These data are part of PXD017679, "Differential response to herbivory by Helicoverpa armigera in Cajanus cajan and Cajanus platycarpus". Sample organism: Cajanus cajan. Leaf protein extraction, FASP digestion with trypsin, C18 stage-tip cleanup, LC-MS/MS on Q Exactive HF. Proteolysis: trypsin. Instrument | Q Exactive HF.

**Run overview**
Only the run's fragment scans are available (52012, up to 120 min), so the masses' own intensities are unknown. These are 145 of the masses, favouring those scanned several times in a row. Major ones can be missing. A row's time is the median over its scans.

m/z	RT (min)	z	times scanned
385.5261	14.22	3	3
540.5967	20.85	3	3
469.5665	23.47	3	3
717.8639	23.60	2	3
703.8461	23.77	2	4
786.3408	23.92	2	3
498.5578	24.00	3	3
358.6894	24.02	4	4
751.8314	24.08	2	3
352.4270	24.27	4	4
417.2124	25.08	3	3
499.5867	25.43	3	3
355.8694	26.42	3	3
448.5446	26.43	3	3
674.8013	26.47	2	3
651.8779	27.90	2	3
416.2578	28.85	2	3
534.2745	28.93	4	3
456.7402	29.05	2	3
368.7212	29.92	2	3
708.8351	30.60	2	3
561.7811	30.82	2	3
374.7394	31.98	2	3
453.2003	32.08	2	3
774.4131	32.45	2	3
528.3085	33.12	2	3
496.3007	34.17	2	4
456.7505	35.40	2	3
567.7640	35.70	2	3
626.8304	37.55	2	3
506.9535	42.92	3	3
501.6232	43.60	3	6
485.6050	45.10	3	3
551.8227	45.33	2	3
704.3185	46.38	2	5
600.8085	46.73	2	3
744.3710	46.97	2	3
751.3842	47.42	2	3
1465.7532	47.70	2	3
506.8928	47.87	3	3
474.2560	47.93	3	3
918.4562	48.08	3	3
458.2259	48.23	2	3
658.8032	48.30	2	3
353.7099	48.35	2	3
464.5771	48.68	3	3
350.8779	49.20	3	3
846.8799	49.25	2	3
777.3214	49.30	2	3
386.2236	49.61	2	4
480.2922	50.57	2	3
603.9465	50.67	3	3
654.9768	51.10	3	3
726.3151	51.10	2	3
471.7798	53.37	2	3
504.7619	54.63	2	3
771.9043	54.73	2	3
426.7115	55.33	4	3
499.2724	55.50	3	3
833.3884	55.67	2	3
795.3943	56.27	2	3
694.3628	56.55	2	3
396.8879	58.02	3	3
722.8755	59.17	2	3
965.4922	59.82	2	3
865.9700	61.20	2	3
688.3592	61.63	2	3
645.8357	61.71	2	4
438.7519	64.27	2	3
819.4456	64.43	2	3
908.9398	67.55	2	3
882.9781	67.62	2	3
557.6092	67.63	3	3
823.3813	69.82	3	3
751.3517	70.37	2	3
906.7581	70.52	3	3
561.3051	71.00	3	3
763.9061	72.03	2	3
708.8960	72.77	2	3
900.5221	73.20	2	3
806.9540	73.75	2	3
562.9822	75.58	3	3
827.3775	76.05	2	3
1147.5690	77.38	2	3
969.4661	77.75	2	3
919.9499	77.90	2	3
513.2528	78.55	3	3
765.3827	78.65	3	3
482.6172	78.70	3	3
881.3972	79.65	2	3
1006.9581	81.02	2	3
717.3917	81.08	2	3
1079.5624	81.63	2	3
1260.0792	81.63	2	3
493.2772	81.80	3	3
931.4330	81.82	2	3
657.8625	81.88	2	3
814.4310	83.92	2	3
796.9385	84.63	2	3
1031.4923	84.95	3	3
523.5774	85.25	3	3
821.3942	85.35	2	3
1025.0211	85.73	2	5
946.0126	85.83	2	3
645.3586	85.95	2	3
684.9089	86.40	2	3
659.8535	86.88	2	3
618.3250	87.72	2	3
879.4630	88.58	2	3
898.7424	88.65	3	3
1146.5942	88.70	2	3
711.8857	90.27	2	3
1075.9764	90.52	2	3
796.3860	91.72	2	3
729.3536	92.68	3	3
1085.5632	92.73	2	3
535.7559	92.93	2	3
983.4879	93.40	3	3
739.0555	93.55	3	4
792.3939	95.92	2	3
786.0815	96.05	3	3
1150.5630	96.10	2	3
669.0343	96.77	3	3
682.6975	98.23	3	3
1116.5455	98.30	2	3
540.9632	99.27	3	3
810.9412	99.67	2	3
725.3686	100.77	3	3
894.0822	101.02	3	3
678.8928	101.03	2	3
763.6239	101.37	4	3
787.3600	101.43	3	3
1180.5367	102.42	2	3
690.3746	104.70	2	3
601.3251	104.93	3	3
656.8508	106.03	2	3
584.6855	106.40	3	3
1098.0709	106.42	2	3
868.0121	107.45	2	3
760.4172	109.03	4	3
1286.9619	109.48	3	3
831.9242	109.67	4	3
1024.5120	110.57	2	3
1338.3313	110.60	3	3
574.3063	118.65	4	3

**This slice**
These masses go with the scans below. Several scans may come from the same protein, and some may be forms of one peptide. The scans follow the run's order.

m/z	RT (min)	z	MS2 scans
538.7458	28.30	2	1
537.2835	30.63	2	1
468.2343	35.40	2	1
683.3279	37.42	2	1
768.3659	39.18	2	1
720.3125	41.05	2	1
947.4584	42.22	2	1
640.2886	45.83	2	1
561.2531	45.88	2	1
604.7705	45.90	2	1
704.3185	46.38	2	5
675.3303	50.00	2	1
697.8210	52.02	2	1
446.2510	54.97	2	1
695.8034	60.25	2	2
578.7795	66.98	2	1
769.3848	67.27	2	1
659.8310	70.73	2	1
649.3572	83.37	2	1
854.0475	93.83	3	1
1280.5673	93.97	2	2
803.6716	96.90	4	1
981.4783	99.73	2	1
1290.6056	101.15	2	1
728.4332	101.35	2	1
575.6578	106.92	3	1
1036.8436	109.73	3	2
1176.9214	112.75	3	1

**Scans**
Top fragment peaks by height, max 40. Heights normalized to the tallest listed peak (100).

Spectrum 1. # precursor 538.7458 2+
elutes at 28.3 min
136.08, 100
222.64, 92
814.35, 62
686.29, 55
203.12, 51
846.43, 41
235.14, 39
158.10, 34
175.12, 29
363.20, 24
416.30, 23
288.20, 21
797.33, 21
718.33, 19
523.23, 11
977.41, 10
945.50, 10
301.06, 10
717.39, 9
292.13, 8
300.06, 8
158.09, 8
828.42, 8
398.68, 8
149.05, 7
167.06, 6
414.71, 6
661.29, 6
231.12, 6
Peaks accounted for:
m/z 175.12: y1 +R
m/z 363.20: y3 +ST
m/z 523.23: y4 +C(+57.02)
m/z 686.29: y5 +Y
m/z 814.35: y6 +Q
m/z 977.41: y7 +Y
m/z 158.09: y1-NH3
m/z 797.33: y6-NH3
m/z 398.68: y6-H2O 2+
m/z 235.14: a2
m/z 292.13: internal-YQ
m/z 136.08: immonium Y
Match: VYQYC(+57.02)STR (0.99)
Probably co-isolated: MVEEGDLRK [z=2] - b2 231.12, y3 416.30, y6 717.39, y7 846.43, y8 945.50

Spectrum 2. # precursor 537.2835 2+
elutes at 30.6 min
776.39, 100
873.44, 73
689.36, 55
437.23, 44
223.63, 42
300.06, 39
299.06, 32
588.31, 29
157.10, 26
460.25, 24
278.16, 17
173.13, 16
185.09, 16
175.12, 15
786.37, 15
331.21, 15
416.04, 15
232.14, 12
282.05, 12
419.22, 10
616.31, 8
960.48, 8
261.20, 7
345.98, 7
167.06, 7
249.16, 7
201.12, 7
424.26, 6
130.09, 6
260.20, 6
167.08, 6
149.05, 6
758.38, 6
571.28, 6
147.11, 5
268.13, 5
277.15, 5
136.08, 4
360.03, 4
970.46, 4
Peaks accounted for:
m/z 175.12: y1 +R
m/z 232.14: y2 +G
m/z 331.21: y3 +V
m/z 460.25: y4 +E
m/z 588.31: y5 +Q
m/z 689.36: y6 +T
m/z 776.39: y7 +S
m/z 873.44: y8 +P
m/z 437.23: y8 2+
m/z 960.48: y9 +S
m/z 201.12: b2 +LS
m/z 571.28: y5-NH3
m/z 758.38: y7-H2O
m/z 173.13: a2
m/z 157.10: internal-VG
m/z 167.08: internal-SP-H2O
m/z 185.09: internal-SP
Match: LSPSTQEVGR (0.99)

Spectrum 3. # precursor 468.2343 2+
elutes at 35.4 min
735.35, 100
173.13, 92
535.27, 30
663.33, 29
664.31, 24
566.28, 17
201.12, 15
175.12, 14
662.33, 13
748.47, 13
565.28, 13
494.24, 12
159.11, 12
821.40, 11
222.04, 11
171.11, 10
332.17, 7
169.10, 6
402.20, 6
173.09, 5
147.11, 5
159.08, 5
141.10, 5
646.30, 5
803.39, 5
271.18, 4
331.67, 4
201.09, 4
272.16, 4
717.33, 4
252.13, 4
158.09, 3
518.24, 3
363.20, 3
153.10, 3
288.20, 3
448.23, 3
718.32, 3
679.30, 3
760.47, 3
Peaks accounted for:
m/z 175.12: y1 +R
m/z 288.20: y2 +L
m/z 448.23: y3 +C(+57.02)
m/z 535.27: y4 +S
m/z 664.31: y5 +E
m/z 735.35: y6 +A
m/z 201.12: b2 +SI
m/z 272.16: b3 +A
m/z 158.09: y1-NH3
m/z 271.18: y2-NH3
m/z 518.24: y4-NH3
m/z 646.30: y5-H2O
m/z 717.33: y6-H2O
m/z 718.32: y6-NH3
m/z 173.13: a2
m/z 173.09: internal-AE-CO
m/z 201.09: internal-AE
Match: SIAESC(+57.02)LR (0.99)
Probably co-isolated: IGTPAMTSR [z=2] - b2 171.11, y3 363.20, y4 494.24, y5 565.28, y6 662.33

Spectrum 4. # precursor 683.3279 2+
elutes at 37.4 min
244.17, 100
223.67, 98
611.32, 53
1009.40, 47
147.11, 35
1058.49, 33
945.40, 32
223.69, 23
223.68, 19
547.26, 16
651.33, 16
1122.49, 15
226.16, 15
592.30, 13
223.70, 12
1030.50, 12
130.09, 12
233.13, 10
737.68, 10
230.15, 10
Peaks accounted for:
m/z 147.11: y1 +K
m/z 244.17: y2 +P
m/z 547.26: b4
m/z 1009.40: b8
m/z 1122.49: b9 +L
m/z 130.09: y1-NH3
m/z 226.16: y2-H2O
m/z 945.40: b8-CH4SO
m/z 1058.49: b9-CH4SO
m/z 651.33: precursor-CH4SO 2+
Match: RFQDGM(+15.99)EELPK (0.90)

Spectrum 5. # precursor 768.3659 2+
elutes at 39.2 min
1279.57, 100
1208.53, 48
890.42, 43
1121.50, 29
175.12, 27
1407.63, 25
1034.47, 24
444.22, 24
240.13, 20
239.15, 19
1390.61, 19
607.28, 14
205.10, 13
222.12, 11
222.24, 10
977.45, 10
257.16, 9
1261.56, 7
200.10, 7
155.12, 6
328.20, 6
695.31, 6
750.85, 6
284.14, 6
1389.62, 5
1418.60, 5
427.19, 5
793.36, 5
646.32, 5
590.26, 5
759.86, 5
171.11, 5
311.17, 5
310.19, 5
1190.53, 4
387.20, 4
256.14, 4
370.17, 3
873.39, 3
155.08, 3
Peaks accounted for:
m/z 175.12: y1 +R
m/z 387.20: y3 +PD
m/z 444.22: y4 +G
m/z 607.28: y5 +Y
m/z 793.36: y6 +W
m/z 890.42: y7 +P
m/z 977.45: y8 +S
m/z 1034.47: y9 +G
m/z 1121.50: y10 +S
m/z 1208.53: y11 +S
m/z 1279.57: y12 +A
m/z 1407.63: y13 +Q
m/z 257.16: b2 +KQ
m/z 328.20: b3 +A
m/z 646.32: b7
m/z 370.17: y3-NH3
m/z 427.19: y4-NH3
m/z 590.26: y5-NH3
m/z 873.39: y7-NH3
m/z 1190.53: y11-H2O
m/z 1261.56: y12-H2O
m/z 1389.62: y13-H2O
m/z 1390.61: y13-NH3
m/z 695.31: y13-H2O 2+
m/z 239.15: b2-H2O
m/z 240.13: b2-NH3
m/z 310.19: b3-H2O
m/z 311.17: b3-NH3
m/z 759.86: precursor-NH3 2+
m/z 155.08: internal-GP
m/z 200.10: internal-QA
m/z 256.14: internal-PW-CO
m/z 284.14: internal-PW
Match: KQASSGSPWYGPDR (0.99)

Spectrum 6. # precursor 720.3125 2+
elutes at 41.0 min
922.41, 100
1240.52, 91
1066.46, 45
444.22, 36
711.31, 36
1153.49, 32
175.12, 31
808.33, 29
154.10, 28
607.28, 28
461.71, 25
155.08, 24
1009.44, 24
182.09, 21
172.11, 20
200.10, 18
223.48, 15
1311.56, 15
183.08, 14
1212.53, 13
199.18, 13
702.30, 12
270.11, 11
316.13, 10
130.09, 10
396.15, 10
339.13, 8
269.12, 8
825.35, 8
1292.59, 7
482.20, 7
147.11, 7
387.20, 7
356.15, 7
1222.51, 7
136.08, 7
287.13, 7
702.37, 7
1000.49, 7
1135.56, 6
Against scan 5, the neutral mass is about 96.11 Da lighter. Shared peaks include scan 5's y1, y3, y4 and y5.
Peaks accounted for:
m/z 175.12: y1 +R
m/z 387.20: y3 +PD
m/z 444.22: y4 +G
m/z 607.28: y5 +Y
m/z 825.35: y6 +W(+31.99)
m/z 922.41: y7 +P
m/z 461.71: y7 2+
m/z 1009.44: y8 +S
m/z 1066.46: y9 +G
m/z 1153.49: y10 +S
m/z 1240.52: y11 +S
m/z 1311.56: y12 +A
m/z 200.10: b2 +QA
m/z 287.13: b3 +S
m/z 808.33: y6-NH3
m/z 1222.51: y11-H2O
m/z 182.09: b2-H2O
m/z 183.08: b2-NH3
m/z 269.12: b3-H2O
m/z 270.11: b3-NH3
m/z 172.11: a2
m/z 711.31: precursor-H2O 2+
m/z 155.08: internal-GP
m/z 316.13: internal-PW(+31.99)
m/z 136.08: immonium Y
Match: QASSGSPW(+31.99)YGPDR (0.90)

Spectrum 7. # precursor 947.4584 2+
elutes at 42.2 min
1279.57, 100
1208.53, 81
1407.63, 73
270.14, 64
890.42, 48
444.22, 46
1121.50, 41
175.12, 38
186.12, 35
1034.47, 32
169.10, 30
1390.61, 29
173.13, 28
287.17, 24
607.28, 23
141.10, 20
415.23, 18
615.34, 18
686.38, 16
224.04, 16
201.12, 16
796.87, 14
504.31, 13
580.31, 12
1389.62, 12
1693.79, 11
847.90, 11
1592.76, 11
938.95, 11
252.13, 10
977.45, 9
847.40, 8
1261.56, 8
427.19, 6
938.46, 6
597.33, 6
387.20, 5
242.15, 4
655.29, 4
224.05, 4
Relative to scan 5, this peptide measures about 358.18 Da heavier. Recurring here: that scan's y5, y7, y8, y9, y10, y11, y12 and y13. Shifted by that mass: scan 5's b2 to 615.34 (b5 here), b3 to 686.38 (b6 here).
Peaks accounted for:
m/z 175.12: y1 +R
m/z 387.20: y3 +PD
m/z 444.22: y4 +G
m/z 607.28: y5 +Y
m/z 890.42: y7 +PW
m/z 977.45: y8 +S
m/z 1034.47: y9 +G
m/z 1121.50: y10 +S
m/z 1208.53: y11 +S
m/z 1279.57: y12 +A
m/z 1407.63: y13 +Q
m/z 1592.76: y14 +K(+57.02)
m/z 796.87: y14 2+
m/z 1693.79: y15 +T
m/z 847.40: y15 2+
m/z 201.12: b2 +TV
m/z 615.34: b5 +TK(+57.02)Q
m/z 686.38: b6 +A
m/z 427.19: y4-NH3
m/z 1261.56: y12-H2O
m/z 1389.62: y13-H2O
m/z 1390.61: y13-NH3
m/z 597.33: b5-H2O
m/z 173.13: a2
m/z 938.46: precursor-H2O 2+
m/z 287.17: internal-TK(+57.02)
m/z 415.23: internal-TK(+57.02)Q
m/z 847.90: y15 2+ isotope
m/z 938.95: precursor-H2O 2+ isotope
Match: TVTK(+57.02)QASSGSPWYGPDR (0.90)

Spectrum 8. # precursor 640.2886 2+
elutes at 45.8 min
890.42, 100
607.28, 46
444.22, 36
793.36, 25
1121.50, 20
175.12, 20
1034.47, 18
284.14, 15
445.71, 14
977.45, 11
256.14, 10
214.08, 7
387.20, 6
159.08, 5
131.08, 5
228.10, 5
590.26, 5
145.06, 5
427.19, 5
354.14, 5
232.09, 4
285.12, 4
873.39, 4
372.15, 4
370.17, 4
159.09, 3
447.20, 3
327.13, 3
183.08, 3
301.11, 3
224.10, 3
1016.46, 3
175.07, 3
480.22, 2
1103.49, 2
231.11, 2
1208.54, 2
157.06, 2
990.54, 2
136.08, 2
Relative to scan 5, this peptide measures about 256.15 Da lighter. Recurring here: that scan's y4, y5, y6, y7, y8, y9, y10 and y11.
Peaks accounted for:
m/z 175.12: y1 +R
m/z 387.20: y3 +PD
m/z 444.22: y4 +G
m/z 607.28: y5 +Y
m/z 793.36: y6 +W
m/z 890.42: y7 +P
m/z 445.71: y7 2+
m/z 977.45: y8 +S
m/z 1034.47: y9 +G
m/z 1121.50: y10 +S
m/z 1208.54: y11 +S
m/z 159.08: b2 +AS
m/z 370.17: y3-NH3
m/z 427.19: y4-NH3
m/z 590.26: y5-NH3
m/z 873.39: y7-NH3
m/z 480.22: y8-H2O 2+
m/z 1016.46: y9-H2O
m/z 1103.49: y10-H2O
m/z 228.10: b3-H2O
m/z 285.12: b4-H2O
m/z 372.15: b5-H2O
m/z 131.08: a2
m/z 145.06: internal-SG
m/z 157.06: internal-SS-H2O
m/z 175.07: internal-SS
m/z 214.08: internal-SSG-H2O
m/z 232.09: internal-SSG
m/z 256.14: internal-PW-CO
m/z 284.14: internal-PW
m/z 447.20: internal-PWY
m/z 136.08: immonium Y
m/z 159.09: immonium W
Match: ASSGSPWYGPDR (0.99)

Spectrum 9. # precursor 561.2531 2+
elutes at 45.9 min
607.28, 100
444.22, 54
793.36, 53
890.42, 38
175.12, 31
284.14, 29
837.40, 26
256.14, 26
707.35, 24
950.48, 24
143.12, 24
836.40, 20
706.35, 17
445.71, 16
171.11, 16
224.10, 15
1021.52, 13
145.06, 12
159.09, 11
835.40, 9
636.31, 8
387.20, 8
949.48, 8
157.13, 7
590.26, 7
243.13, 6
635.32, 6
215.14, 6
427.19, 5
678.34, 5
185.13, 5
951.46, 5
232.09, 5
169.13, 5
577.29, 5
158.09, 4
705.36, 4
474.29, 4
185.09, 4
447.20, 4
Against scan 8, this peptide measures about 158.07 Da lighter. Shared peaks include scan 8's y1, y3, y4, y5, y6, y7 and y7 2+.
Peaks accounted for:
m/z 175.12: y1 +R
m/z 387.20: y3 +PD
m/z 444.22: y4 +G
m/z 607.28: y5 +Y
m/z 793.36: y6 +W
m/z 890.42: y7 +P
m/z 445.71: y7 2+
m/z 145.06: b2 +SG
m/z 232.09: b3 +S
m/z 158.09: y1-NH3
m/z 427.19: y4-NH3
m/z 590.26: y5-NH3
m/z 185.09: internal-SP
m/z 256.14: internal-PW-CO
m/z 284.14: internal-PW
m/z 447.20: internal-PWY
m/z 159.09: immonium W
Match: SGSPWYGPDR (0.99)

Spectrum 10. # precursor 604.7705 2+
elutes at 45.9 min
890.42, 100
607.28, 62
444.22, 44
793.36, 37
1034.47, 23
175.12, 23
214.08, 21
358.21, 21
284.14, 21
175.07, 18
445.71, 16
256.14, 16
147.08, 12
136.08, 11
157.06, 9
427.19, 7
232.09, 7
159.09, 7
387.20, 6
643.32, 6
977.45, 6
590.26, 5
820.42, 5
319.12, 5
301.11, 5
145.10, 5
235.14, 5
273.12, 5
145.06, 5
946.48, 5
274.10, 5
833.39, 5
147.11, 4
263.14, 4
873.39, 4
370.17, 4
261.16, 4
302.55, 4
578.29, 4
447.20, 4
Compared with scan 8, the neutral mass is about 71.04 Da lighter. Recurring here: scan 8's y3, y4, y5, y6, y7, y7 2+, y8 and y9.
Peaks accounted for:
m/z 175.12: y1 +R
m/z 387.20: y3 +PD
m/z 444.22: y4 +G
m/z 607.28: y5 +Y
m/z 793.36: y6 +W
m/z 890.42: y7 +P
m/z 445.71: y7 2+
m/z 977.45: y8 +S
m/z 1034.47: y9 +G
m/z 175.07: b2 +SS
m/z 232.09: b3 +G
m/z 319.12: b4 +S
m/z 273.12: y2-NH3
m/z 370.17: y3-NH3
m/z 427.19: y4-NH3
m/z 590.26: y5-NH3
m/z 873.39: y7-NH3
m/z 157.06: b2-H2O
m/z 214.08: b3-H2O
m/z 301.11: b4-H2O
m/z 147.08: a2
m/z 145.06: internal-SG
m/z 256.14: internal-PW-CO
m/z 284.14: internal-PW
m/z 447.20: internal-PWY
m/z 136.08: immonium Y
m/z 159.09: immonium W
Match: SSGSPWYGPDR (0.99)

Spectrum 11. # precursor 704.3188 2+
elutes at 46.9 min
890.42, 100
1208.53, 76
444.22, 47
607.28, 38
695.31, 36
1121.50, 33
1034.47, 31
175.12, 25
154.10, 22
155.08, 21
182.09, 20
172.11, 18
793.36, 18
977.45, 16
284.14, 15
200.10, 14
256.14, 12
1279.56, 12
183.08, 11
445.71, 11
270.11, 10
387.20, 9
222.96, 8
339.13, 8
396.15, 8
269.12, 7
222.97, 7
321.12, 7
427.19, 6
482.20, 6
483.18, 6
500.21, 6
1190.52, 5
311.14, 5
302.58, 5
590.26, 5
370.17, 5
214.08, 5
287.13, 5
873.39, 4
Compared with scan 6, this peptide measures about 31.99 Da lighter. The peaks in common include scan 6's b2, b3, y1, y3, y4 and y5. Moved by the same mass, divided by the ion's charge: that scan's y6 to 793.36, y7 to 890.42, y7 2+ to 445.71, y8 to 977.45, y9 to 1034.47.
Peaks accounted for:
m/z 175.12: y1 +R
m/z 387.20: y3 +PD
m/z 444.22: y4 +G
m/z 607.28: y5 +Y
m/z 793.36: y6 +W
m/z 890.42: y7 +P
m/z 445.71: y7 2+
m/z 977.45: y8 +S
m/z 1034.47: y9 +G
m/z 1121.50: y10 +S
m/z 1208.53: y11 +S
m/z 1279.56: y12 +A
m/z 200.10: b2 +QA
m/z 287.13: b3 +S
m/z 370.17: y3-NH3
m/z 427.19: y4-NH3
m/z 590.26: y5-NH3
m/z 873.39: y7-NH3
m/z 1190.52: y11-H2O
m/z 182.09: b2-H2O
m/z 183.08: b2-NH3
m/z 269.12: b3-H2O
m/z 270.11: b3-NH3
m/z 500.21: b6-H2O
m/z 172.11: a2
m/z 695.31: precursor-H2O 2+
m/z 155.08: internal-GP
m/z 256.14: internal-PW-CO
m/z 284.14: internal-PW
Match: QASSGSPWYGPDR (0.99)

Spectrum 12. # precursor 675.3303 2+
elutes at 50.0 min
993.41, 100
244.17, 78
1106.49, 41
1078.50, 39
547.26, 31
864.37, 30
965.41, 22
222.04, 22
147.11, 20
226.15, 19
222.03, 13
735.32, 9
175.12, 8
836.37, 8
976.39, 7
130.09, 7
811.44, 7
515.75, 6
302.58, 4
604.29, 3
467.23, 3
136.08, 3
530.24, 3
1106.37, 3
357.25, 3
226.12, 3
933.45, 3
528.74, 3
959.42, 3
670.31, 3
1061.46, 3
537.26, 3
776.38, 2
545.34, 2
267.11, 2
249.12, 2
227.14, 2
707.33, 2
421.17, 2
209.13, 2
Relative to scan 4, the neutral mass is about 16.00 Da lighter. Shared peaks include that scan's b4, y1 and y2. Moved by the same mass: scan 4's b8 to 993.41, b9 to 1106.49.
Peaks accounted for:
m/z 147.11: y1 +K
m/z 244.17: y2 +P
m/z 357.25: y3 +L
m/z 547.26: b4
m/z 604.29: b5 +G
m/z 735.32: b6 +M
m/z 864.37: b7 +E
m/z 993.41: b8 +E
m/z 1106.49: b9 +L
m/z 130.09: y1-NH3
m/z 226.15: y2-H2O
m/z 227.14: y2-NH3
m/z 530.24: b4-NH3
m/z 976.39: b8-NH3
m/z 707.33: a6
m/z 836.37: a7
m/z 965.41: a8
m/z 1078.50: a9
Match: RFQDGMEELPK (0.99)

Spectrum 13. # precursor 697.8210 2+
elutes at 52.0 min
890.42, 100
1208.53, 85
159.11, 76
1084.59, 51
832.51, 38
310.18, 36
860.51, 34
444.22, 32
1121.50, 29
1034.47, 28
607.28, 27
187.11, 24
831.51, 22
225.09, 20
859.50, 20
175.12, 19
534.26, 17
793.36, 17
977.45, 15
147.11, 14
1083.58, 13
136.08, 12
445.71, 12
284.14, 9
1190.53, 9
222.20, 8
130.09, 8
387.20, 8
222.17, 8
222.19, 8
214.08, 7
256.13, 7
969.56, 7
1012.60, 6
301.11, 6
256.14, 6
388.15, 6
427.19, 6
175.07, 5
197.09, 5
Relative to scan 10, the neutral mass is about 186.10 Da heavier. The peaks in common include that scan's y3, y4, y5, y6, y7, y7 2+, y8 and y9.
Peaks accounted for:
m/z 175.12: y1 +R
m/z 387.20: y3 +PD
m/z 444.22: y4 +G
m/z 607.28: y5 +Y
m/z 793.36: y6 +W
m/z 890.42: y7 +P
m/z 445.71: y7 2+
m/z 977.45: y8 +S
m/z 1034.47: y9 +G
m/z 1121.50: y10 +S
m/z 1208.53: y11 +S
m/z 187.11: b2 +SV
m/z 427.19: y4-NH3
m/z 1190.53: y11-H2O
m/z 256.13: b3-H2O
m/z 159.11: a2
m/z 175.07: internal-SS
m/z 256.14: internal-PW-CO
m/z 284.14: internal-PW
m/z 136.08: immonium Y
Match: SVSSGSPWYGPDR (0.99)

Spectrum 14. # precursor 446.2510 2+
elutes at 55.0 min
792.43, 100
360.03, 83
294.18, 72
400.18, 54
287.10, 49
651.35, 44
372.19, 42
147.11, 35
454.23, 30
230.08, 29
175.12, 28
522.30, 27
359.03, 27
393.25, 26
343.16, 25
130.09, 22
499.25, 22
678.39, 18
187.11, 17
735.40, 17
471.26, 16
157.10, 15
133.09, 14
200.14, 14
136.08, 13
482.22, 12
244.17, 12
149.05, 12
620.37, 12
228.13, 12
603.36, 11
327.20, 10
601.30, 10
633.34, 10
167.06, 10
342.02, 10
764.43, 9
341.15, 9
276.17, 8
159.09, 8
Peaks accounted for:
m/z 147.11: y1 +K
m/z 294.18: y2 +F
m/z 393.25: y3 +V
m/z 620.37: y5 +NL
m/z 735.40: y6 +D
m/z 792.43: y7 +G
m/z 157.10: b2 +VG
m/z 499.25: b5 +DNL
m/z 130.09: y1-NH3
m/z 276.17: y2-H2O
m/z 482.22: b5-NH3
m/z 471.26: a5
m/z 287.10: internal-GDN
m/z 327.20: internal-NLV
m/z 343.16: internal-DNL
m/z 400.18: internal-GDNL
Match: VGDNLVFK (0.99)

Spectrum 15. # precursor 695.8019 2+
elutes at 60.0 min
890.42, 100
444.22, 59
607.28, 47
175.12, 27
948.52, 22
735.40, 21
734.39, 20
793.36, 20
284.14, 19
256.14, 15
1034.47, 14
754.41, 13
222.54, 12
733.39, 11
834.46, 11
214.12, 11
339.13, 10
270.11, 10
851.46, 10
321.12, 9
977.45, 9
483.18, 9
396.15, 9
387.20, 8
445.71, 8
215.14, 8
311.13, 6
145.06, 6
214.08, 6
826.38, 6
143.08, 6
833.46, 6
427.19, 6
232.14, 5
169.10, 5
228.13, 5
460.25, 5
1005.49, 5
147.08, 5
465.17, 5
Compared with scan 11, this peptide measures about 17.03 Da lighter. Shared peaks include scan 11's y3, y4, y5, y6, y7, y7 2+, y8 and y9. Shifted by that mass: scan 11's b3 to 270.11.
Peaks accounted for:
m/z 175.12: y1 +R
m/z 387.20: y3 +PD
m/z 444.22: y4 +G
m/z 607.28: y5 +Y
m/z 793.36: y6 +W
m/z 890.42: y7 +P
m/z 445.71: y7 2+
m/z 977.45: y8 +S
m/z 1034.47: y9 +G
m/z 270.11: b3 +(-17.03)-QAS
m/z 427.19: y4-NH3
m/z 339.13: b4-H2O
m/z 396.15: b5-H2O
m/z 483.18: b6-H2O
m/z 145.06: internal-SG
m/z 256.14: internal-PW-CO
m/z 284.14: internal-PW
Match: (-17.03)-QASSGSPWYGPDR (0.99)

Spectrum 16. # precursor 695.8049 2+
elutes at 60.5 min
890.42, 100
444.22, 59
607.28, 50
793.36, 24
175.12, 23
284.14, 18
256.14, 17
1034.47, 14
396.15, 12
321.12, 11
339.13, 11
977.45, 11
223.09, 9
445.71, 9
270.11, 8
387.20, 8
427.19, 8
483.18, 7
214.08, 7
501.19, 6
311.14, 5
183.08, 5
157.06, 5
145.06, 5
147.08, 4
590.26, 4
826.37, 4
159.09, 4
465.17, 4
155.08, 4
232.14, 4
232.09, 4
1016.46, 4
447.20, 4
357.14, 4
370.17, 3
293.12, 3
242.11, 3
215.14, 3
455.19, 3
Same precursor as scan 15. Recurring here: scan 15's y3, y4, y5, y6, y7, y7 2+, y8 and y9.
Peaks accounted for:
m/z 175.12: y1 +R
m/z 387.20: y3 +PD
m/z 444.22: y4 +G
m/z 607.28: y5 +Y
m/z 793.36: y6 +W
m/z 890.42: y7 +P
m/z 445.71: y7 2+
m/z 977.45: y8 +S
m/z 1034.47: y9 +G
m/z 183.08: b2 +(-17.03)-QA
m/z 270.11: b3 +S
m/z 357.14: b4 +S
m/z 501.19: b6 +GS
m/z 370.17: y3-NH3
m/z 427.19: y4-NH3
m/z 590.26: y5-NH3
m/z 1016.46: y9-H2O
m/z 339.13: b4-H2O
m/z 396.15: b5-H2O
m/z 483.18: b6-H2O
m/z 155.08: a2
m/z 242.11: a3
m/z 145.06: internal-SG
m/z 214.08: internal-SSG-H2O
m/z 232.09: internal-SSG
m/z 256.14: internal-PW-CO
m/z 284.14: internal-PW
m/z 447.20: internal-PWY
m/z 159.09: immonium W
Match: (-17.03)-QASSGSPWYGPDR (0.99)

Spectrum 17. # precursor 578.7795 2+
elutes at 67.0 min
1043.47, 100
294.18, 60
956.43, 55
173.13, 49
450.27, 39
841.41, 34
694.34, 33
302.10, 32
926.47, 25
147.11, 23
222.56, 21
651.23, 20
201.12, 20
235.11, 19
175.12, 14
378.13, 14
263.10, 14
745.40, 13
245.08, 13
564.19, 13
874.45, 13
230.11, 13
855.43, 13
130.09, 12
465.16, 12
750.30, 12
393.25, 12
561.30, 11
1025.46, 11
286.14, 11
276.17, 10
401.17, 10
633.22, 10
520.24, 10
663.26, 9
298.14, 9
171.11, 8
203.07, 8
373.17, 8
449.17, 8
Peaks accounted for:
m/z 147.11: y1 +K
m/z 294.18: y2 +F
m/z 393.25: y3 +V
m/z 450.27: y4 +G
m/z 694.34: y6 +DE
m/z 841.41: y7 +F
m/z 956.43: y8 +D
m/z 1043.47: y9 +S
m/z 201.12: b2 +IS
m/z 130.09: y1-NH3
m/z 276.17: y2-H2O
m/z 561.30: y5-H2O
m/z 1025.46: y9-H2O
m/z 298.14: b3-H2O
m/z 173.13: a2
m/z 203.07: internal-SD
m/z 235.11: internal-DF-CO
m/z 245.08: internal-DE
m/z 263.10: internal-DF
m/z 286.14: internal-EGV
m/z 302.10: internal-DEG
m/z 378.13: internal-DFD
m/z 401.17: internal-DEGV
m/z 449.17: internal-FDEG
m/z 465.16: internal-SDFD
Match: ISDFDEGVFK (0.99)

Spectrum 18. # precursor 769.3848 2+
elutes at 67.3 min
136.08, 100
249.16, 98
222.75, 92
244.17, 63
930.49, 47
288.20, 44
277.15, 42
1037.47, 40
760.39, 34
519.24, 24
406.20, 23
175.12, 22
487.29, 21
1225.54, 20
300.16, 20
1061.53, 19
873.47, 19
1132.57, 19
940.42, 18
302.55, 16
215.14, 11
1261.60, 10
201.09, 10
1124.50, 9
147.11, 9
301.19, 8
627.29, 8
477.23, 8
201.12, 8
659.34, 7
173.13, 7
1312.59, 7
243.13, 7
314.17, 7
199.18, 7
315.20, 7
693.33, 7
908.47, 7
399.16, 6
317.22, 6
Peaks accounted for:
m/z 147.11: y1 +K
m/z 244.17: y2 +P
m/z 315.20: y3 +A
m/z 487.29: y5 +AT
m/z 659.34: y7 +GD
m/z 760.39: y8 +T
m/z 873.47: y9 +L
m/z 930.49: y10 +G
m/z 1061.53: y11 +M
m/z 1132.57: y12 +A
m/z 1261.60: y13 +E
m/z 277.15: b2 +YL
m/z 406.20: b3 +E
m/z 477.23: b4 +A
m/z 249.16: a2
m/z 201.09: internal-EA
m/z 215.14: internal-LT
m/z 243.13: internal-LE
m/z 314.17: internal-LEA
m/z 136.08: immonium Y
Match: YLEAMGLTGDATAPK (0.99)

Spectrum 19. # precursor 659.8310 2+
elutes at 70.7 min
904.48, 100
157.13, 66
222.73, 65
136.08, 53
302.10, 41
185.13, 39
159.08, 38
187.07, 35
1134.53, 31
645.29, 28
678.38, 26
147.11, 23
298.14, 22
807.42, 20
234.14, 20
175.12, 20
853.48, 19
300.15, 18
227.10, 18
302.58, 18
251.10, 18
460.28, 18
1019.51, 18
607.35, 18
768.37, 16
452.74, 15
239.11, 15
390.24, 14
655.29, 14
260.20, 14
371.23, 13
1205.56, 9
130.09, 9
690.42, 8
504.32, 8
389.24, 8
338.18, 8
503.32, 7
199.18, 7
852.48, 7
Peaks accounted for:
m/z 147.11: y1 +K
m/z 260.20: y2 +L
m/z 389.24: y3 +E
m/z 460.28: y4 +A
m/z 607.35: y5 +F
m/z 678.38: y6 +A
m/z 807.42: y7 +E
m/z 904.48: y8 +P
m/z 452.74: y8 2+
m/z 1019.51: y9 +D
m/z 1134.53: y10 +D
m/z 1205.56: y11 +A
m/z 185.13: b2 +LA
m/z 300.15: b3 +D
m/z 130.09: y1-NH3
m/z 371.23: y3-H2O
m/z 157.13: a2
m/z 159.08: internal-AD-CO
m/z 187.07: internal-AD
m/z 227.10: internal-PE
m/z 298.14: internal-PEA
m/z 302.10: internal-ADD
m/z 645.29: internal-PEAFAE
Match: LADDPEAFAELK (0.99)

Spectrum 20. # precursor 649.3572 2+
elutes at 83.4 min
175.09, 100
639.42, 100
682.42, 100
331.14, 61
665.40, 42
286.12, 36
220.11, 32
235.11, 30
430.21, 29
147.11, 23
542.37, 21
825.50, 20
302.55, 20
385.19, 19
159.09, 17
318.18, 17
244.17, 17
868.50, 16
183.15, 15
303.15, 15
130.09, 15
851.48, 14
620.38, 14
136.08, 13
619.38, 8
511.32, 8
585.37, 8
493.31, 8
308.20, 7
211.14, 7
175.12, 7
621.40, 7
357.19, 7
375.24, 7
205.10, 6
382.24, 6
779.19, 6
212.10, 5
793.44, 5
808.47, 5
Peaks accounted for: nothing assigned
Match: unknown

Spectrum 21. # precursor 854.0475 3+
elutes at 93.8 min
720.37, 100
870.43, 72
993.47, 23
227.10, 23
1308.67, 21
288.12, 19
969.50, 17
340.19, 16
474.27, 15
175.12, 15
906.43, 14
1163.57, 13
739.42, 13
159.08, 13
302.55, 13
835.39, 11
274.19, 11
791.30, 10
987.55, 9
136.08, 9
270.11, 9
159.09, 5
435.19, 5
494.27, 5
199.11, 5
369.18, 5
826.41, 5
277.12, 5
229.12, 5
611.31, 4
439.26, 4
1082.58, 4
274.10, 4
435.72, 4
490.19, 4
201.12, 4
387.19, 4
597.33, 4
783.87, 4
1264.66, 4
Peaks accounted for:
m/z 175.12: y1 +R
m/z 494.27: y4 +TFA
m/z 720.37: y6 +PE
m/z 835.39: y7 +D
m/z 906.43: y8 +A
m/z 993.47: y9 +S
m/z 1163.57: y11 +GL
m/z 159.08: b2 +TG
m/z 288.12: b3 +E
m/z 435.19: b4 +F
m/z 270.11: b3-H2O
m/z 199.11: internal-PE-CO
m/z 201.12: internal-LS
m/z 227.10: internal-PE
m/z 274.10: internal-SAD
m/z 277.12: internal-EF
m/z 387.19: internal-LSAD
m/z 490.19: internal-PGDYG
m/z 136.08: immonium Y
m/z 159.09: immonium W
Match: TGEFPGDYGWDTAGLSADPETFAR (0.90)

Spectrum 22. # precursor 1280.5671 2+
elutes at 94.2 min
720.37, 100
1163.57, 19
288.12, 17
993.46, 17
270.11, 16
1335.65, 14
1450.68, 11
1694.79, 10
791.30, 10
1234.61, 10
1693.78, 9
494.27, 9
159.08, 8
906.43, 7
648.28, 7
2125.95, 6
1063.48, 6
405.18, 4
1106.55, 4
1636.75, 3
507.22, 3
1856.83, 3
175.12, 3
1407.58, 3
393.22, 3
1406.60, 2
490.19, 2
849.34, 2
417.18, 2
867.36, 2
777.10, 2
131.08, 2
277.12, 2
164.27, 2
Same neutral mass as scan 21, in a different charge state and at about the same time. Recurring here: that scan's b2, b3, y1, y4, y6, y8, y9 and y11.
Peaks accounted for:
m/z 175.12: y1 +R
m/z 393.22: y3 +FA
m/z 494.27: y4 +T
m/z 720.37: y6 +PE
m/z 906.43: y8 +AD
m/z 993.46: y9 +S
m/z 1106.55: y10 +L
m/z 1163.57: y11 +G
m/z 1234.61: y12 +A
m/z 1335.65: y13 +T
m/z 1450.68: y14 +D
m/z 1636.75: y15 +W
m/z 1693.78: y16 +G
m/z 1856.83: y17 +Y
m/z 2125.95: y20 +PGD
m/z 1063.48: y20 2+
m/z 159.08: b2 +TG
m/z 288.12: b3 +E
m/z 867.36: b8
m/z 270.11: b3-H2O
m/z 417.18: b4-H2O
m/z 849.34: b8-H2O
m/z 131.08: a2
m/z 277.12: internal-EF
m/z 490.19: internal-PGDYG
m/z 1694.79: y16 isotope
Match: TGEFPGDYGWDTAGLSADPETFAR (0.99)

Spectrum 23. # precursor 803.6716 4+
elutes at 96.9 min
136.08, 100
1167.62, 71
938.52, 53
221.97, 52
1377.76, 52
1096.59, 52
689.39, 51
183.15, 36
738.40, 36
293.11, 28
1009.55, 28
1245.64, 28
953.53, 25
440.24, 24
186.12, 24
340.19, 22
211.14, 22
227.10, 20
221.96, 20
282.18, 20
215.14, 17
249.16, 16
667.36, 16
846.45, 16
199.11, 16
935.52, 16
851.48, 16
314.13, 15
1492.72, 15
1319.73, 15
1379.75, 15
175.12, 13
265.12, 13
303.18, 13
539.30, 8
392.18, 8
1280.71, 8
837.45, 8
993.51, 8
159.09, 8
Peaks accounted for:
m/z 175.12: y1 +R
m/z 303.18: y3 +GA
m/z 440.24: y4 +H
m/z 539.30: y5 +V
m/z 667.36: y6 +Q
m/z 738.40: y7 +A
m/z 851.48: y8 +I
m/z 938.52: y9 +S
m/z 1009.55: y10 +A
m/z 1096.59: y11 +S
m/z 1167.62: y12 +A
m/z 1280.71: y13 +I
m/z 1377.76: y14 +P
m/z 689.39: y14 2+
m/z 953.53: b9
m/z 1245.64: b11 +YE
m/z 935.52: b9-H2O
m/z 215.14: a2
m/z 183.15: internal-PL-CO
m/z 186.12: internal-GK
m/z 199.11: internal-PT
m/z 211.14: internal-PL
m/z 265.12: internal-YE-CO
m/z 282.18: internal-PIA
m/z 293.11: internal-YE
m/z 314.13: internal-DPT
m/z 340.19: internal-PLE
m/z 392.18: internal-VYE
m/z 136.08: immonium Y
Match: ELGKPLESVYEYIDPTPIASASIAQVHGAR (0.99)

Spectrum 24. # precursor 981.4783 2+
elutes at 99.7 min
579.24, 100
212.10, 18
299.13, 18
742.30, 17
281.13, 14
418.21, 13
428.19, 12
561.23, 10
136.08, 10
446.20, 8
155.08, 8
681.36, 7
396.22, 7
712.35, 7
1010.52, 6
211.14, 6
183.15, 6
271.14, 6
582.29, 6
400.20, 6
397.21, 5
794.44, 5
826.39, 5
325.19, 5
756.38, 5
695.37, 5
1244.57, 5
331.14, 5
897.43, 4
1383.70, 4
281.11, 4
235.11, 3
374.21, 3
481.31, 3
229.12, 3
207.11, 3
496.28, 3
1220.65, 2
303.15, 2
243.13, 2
Peaks accounted for:
m/z 281.11: y2 +FD
m/z 579.24: y6
m/z 742.30: y7 +Y
m/z 396.22: b5
m/z 695.37: b8 +LGE
m/z 794.44: b9 +V
m/z 1010.52: b11 +TD
m/z 1220.65: b13 +PI
m/z 1383.70: b14 +Y
m/z 561.23: y6-H2O
m/z 155.08: internal-GP
m/z 183.15: internal-PL-CO
m/z 207.11: internal-SF-CO
m/z 211.14: internal-PL
m/z 212.10: internal-GGP
m/z 229.12: internal-EV
m/z 235.11: internal-SF
m/z 299.13: internal-PGGS
m/z 325.19: internal-GGPL
m/z 374.21: internal-PIY
m/z 397.21: internal-PLGE
m/z 446.20: internal-PGGSF
m/z 496.28: internal-PLGEV
m/z 136.08: immonium Y
Match: IAGGPLGEVTDPIYPGGSFD (0.90)

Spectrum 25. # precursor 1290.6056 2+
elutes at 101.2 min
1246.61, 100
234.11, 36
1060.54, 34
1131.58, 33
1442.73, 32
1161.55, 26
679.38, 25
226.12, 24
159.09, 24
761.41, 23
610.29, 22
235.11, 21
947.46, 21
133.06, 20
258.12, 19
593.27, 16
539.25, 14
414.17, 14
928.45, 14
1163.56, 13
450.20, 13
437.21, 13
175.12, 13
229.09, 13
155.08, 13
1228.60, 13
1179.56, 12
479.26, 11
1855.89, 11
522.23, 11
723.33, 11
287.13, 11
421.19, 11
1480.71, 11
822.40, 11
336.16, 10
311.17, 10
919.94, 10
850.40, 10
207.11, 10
Peaks accounted for:
m/z 133.06: y1 +N
m/z 234.11: y2 +T
m/z 155.08: b2 +GP
m/z 947.46: b9
m/z 1060.54: b10 +L
m/z 1131.58: b11 +A
m/z 1246.61: b12 +D
m/z 1442.73: b14 +PV
m/z 1855.89: b18
m/z 928.45: b18 2+
m/z 287.13: y3-H2O
m/z 450.20: y4-H2O
m/z 1228.60: b12-H2O
m/z 919.94: b18-NH3 2+
m/z 207.11: internal-AY-CO
m/z 229.09: internal-NN
m/z 235.11: internal-AY
m/z 258.12: internal-AW
m/z 311.17: internal-PVN
m/z 336.16: internal-YAT
m/z 414.17: internal-NNNA
m/z 421.19: internal-WAY
m/z 437.21: internal-LADH
m/z 539.25: internal-PVNNN
m/z 610.29: internal-PVNNNA
m/z 159.09: immonium W
Match: GPLENLADHLADPVNNNAWAYATN (0.90)

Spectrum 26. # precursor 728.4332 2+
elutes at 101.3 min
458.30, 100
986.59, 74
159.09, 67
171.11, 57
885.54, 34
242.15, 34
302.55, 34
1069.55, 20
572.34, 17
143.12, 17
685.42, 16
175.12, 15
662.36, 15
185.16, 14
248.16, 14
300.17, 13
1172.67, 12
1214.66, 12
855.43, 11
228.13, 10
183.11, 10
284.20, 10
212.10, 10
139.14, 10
Peaks accounted for:
m/z 248.16: y2 +TK
m/z 458.30: y4 +PL
m/z 572.34: y5 +N
m/z 685.42: y6 +I
m/z 885.54: y8 +TV
m/z 986.59: y9 +T
m/z 1172.67: y10 +W
m/z 171.11: b2 +VA
m/z 284.20: b3 +L
m/z 143.12: a2
m/z 212.10: internal-NP
m/z 228.13: internal-IN
m/z 300.17: internal-LW
m/z 159.09: immonium W
Match: VALWTTVINPLTK (0.99)

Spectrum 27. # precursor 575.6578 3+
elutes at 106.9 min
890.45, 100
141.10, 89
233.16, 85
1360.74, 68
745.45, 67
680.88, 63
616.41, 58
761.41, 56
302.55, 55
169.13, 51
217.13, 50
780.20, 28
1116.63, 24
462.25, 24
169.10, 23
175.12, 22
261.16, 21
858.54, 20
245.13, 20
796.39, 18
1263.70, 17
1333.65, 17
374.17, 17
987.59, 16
Peaks accounted for:
m/z 616.41: y5
m/z 745.45: y6 +E
m/z 858.54: y7 +I
m/z 987.59: y8 +E
m/z 1116.63: y9 +E
m/z 1263.70: y10 +F
m/z 1360.74: y11 +P
m/z 680.88: y11 2+
m/z 169.10: b2 +AP
m/z 141.10: a2
m/z 217.13: internal-PF-CO
m/z 245.13: internal-PF
m/z 374.17: internal-PFE
Match: APPVPFEEIESILRK (0.99)

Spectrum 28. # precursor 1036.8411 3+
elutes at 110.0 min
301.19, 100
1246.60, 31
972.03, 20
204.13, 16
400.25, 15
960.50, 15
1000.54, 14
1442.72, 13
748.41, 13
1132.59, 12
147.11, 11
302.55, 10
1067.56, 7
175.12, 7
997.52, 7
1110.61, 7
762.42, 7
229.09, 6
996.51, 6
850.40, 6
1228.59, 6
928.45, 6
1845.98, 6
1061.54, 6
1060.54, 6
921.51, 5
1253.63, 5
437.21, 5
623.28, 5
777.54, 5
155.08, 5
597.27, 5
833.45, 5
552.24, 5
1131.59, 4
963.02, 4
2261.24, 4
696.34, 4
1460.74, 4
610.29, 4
Relative to scan 25, this peptide measures about 528.30 Da heavier. Shared peaks include that scan's b2, b10, b11, b12, b14 and b18 2+. Shifted by that mass: that scan's y2 to 762.42 (y7 here).
Peaks accounted for:
m/z 147.11: y1 +K
m/z 204.13: y2 +G
m/z 301.19: y3 +P
m/z 400.25: y4 +V
m/z 762.42: y7 +TNF
m/z 833.45: y8 +A
m/z 996.51: y9 +Y
m/z 1067.56: y10 +A
m/z 1253.63: y11 +W
m/z 155.08: b2 +GP
m/z 1060.54: b10
m/z 1131.59: b11 +A
m/z 1246.60: b12 +D
m/z 1442.72: b14 +PV
m/z 928.45: b18 2+
m/z 1228.59: b12-H2O
m/z 229.09: internal-NN
m/z 437.21: internal-LADH
m/z 610.29: internal-PVNNNA
m/z 997.52: y9 isotope
m/z 1061.54: b10 isotope
Match: GPLENLADHLADPVNNNAWAYATNFVPGK (0.99)

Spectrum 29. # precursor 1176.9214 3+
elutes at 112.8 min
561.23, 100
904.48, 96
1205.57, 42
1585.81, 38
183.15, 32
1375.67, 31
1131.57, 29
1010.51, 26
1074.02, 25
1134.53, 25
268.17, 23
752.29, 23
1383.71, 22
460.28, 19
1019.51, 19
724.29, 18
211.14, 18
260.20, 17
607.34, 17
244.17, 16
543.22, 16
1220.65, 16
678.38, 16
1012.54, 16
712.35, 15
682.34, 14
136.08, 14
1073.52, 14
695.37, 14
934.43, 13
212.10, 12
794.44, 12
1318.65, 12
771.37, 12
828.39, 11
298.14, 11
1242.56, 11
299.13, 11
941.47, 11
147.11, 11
Compared with scan 24, the neutral mass is about 1566.80 Da heavier. Recurring here: scan 24's b8, b9, b11, b13 and b14.
Peaks accounted for:
m/z 147.11: y1 +K
m/z 260.20: y2 +L
m/z 460.28: y4 +AE
m/z 607.34: y5 +F
m/z 678.38: y6 +A
m/z 904.48: y8 +PE
m/z 1019.51: y9 +D
m/z 1134.53: y10 +D
m/z 1205.57: y11 +A
m/z 1318.65: y12 +L
m/z 1375.67: y13 +G
m/z 1585.81: y15 +PL
m/z 1073.52: y21 2+
m/z 695.37: b8
m/z 794.44: b9 +V
m/z 1010.51: b11 +TD
m/z 1220.65: b13 +PI
m/z 1383.71: b14 +Y
m/z 183.15: internal-PL-CO
m/z 211.14: internal-PL
m/z 212.10: internal-GGP
m/z 268.17: internal-GPL
m/z 298.14: internal-PEA
m/z 299.13: internal-PGGS
m/z 561.23: internal-PGGSFD
m/z 136.08: immonium Y
m/z 1074.02: y21 2+ isotope
Match: IAGGPLGEVTDPIYPGGSFDPLGLADDPEAFAELK (0.99)

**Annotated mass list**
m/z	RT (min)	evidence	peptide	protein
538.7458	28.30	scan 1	VYQYC(+57.02)STR	ABC1 atypical kinase-like domain-containing protein (A0A151U063)
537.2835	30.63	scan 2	LSPSTQEVGR	Chlorophyll a-b binding protein, chloroplastic (H6UJ34)
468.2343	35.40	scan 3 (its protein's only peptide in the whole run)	SIAESC(+57.02)LR	Dihydroflavonol-4-reductase (A0A151TY31) (rests on one peptide)
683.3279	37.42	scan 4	RFQDGM(+15.99)EELPK	ABC1 atypical kinase-like domain-containing protein (A0A151U063)
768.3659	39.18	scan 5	KQASSGSPWYGPDR	Chlorophyll a-b binding protein, chloroplastic (H6UJ34)
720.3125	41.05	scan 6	QASSGSPW(+31.99)YGPDR	Chlorophyll a-b binding protein, chloroplastic (H6UJ34)
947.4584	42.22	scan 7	TVTK(+57.02)QASSGSPWYGPDR	Chlorophyll a-b binding protein, chloroplastic (H6UJ34)
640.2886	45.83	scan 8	ASSGSPWYGPDR	Chlorophyll a-b binding protein, chloroplastic (H6UJ34)
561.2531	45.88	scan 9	SGSPWYGPDR	Chlorophyll a-b binding protein, chloroplastic (H6UJ34)
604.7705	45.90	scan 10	SSGSPWYGPDR	Chlorophyll a-b binding protein, chloroplastic (H6UJ34)
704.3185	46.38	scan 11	QASSGSPWYGPDR	Chlorophyll a-b binding protein, chloroplastic (H6UJ34)
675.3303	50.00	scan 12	RFQDGMEELPK	ABC1 atypical kinase-like domain-containing protein (A0A151U063)
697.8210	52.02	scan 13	SVSSGSPWYGPDR	a variant or close relative of Chlorophyll a-b binding protein, chloroplastic (H6UJ34)
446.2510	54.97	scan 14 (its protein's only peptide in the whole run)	VGDNLVFK	Uclacyanin-2 (A0A151RB51) (rests on one peptide)
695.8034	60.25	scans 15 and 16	(-17.03)-QASSGSPWYGPDR	Chlorophyll a-b binding protein, chloroplastic (H6UJ34)
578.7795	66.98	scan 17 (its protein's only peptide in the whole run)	ISDFDEGVFK	cytokinin dehydrogenase (A0A151SS23) (rests on one peptide)
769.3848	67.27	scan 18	YLEAMGLTGDATAPK	ABC1 atypical kinase-like domain-containing protein (A0A151U063)
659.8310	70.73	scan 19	LADDPEAFAELK	Chlorophyll a-b binding protein, chloroplastic (H6UJ34)
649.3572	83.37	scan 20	unlabelled	-
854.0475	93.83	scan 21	TGEFPGDYGWDTAGLSADPETFAR	Chlorophyll a-b binding protein, chloroplastic (H6UJ34)
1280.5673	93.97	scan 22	TGEFPGDYGWDTAGLSADPETFAR	Chlorophyll a-b binding protein, chloroplastic (H6UJ34)
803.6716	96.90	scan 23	ELGKPLESVYEYIDPTPIASASIAQVHGAR	ABC1 atypical kinase-like domain-containing protein (A0A151U063)
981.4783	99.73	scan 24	IAGGPLGEVTDPIYPGGSFD	Chlorophyll a-b binding protein, chloroplastic (H6UJ34)
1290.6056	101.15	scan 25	GPLENLADHLADPVNNNAWAYATN	a variant or close relative of Chlorophyll a-b binding protein, chloroplastic (H6UJ34)
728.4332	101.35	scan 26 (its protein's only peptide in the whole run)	VALWTTVINPLTK	Vacuolar amino acid transporter 1 (A0A151R142) (rests on one peptide)
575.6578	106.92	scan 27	APPVPFEEIESILRK	ABC1 atypical kinase-like domain-containing protein (A0A151U063)
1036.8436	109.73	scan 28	GPLENLADHLADPVNNNAWAYATNFVPGK	a variant or close relative of Chlorophyll a-b binding protein, chloroplastic (H6UJ34)
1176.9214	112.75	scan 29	IAGGPLGEVTDPIYPGGSFDPLGLADDPEAFAELK	Chlorophyll a-b binding protein, chloroplastic (H6UJ34)

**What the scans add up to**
- Scans 1, 4, 12, 18, 23 and 27: 5 peptides of ABC1 atypical kinase-like domain-containing protein (KK1_005263, A0A151U063). These scans cover residues 59-69, 171-215 and 292-314 of its 543 residues.
- Scans 2, 5, 6, 7, 8, 9, 10, 11, 13, 15, 16, 19, 21, 22, 24, 25, 28 and 29: 14 peptides of Chlorophyll a-b binding protein, chloroplastic (H6UJ34) or of its close relatives.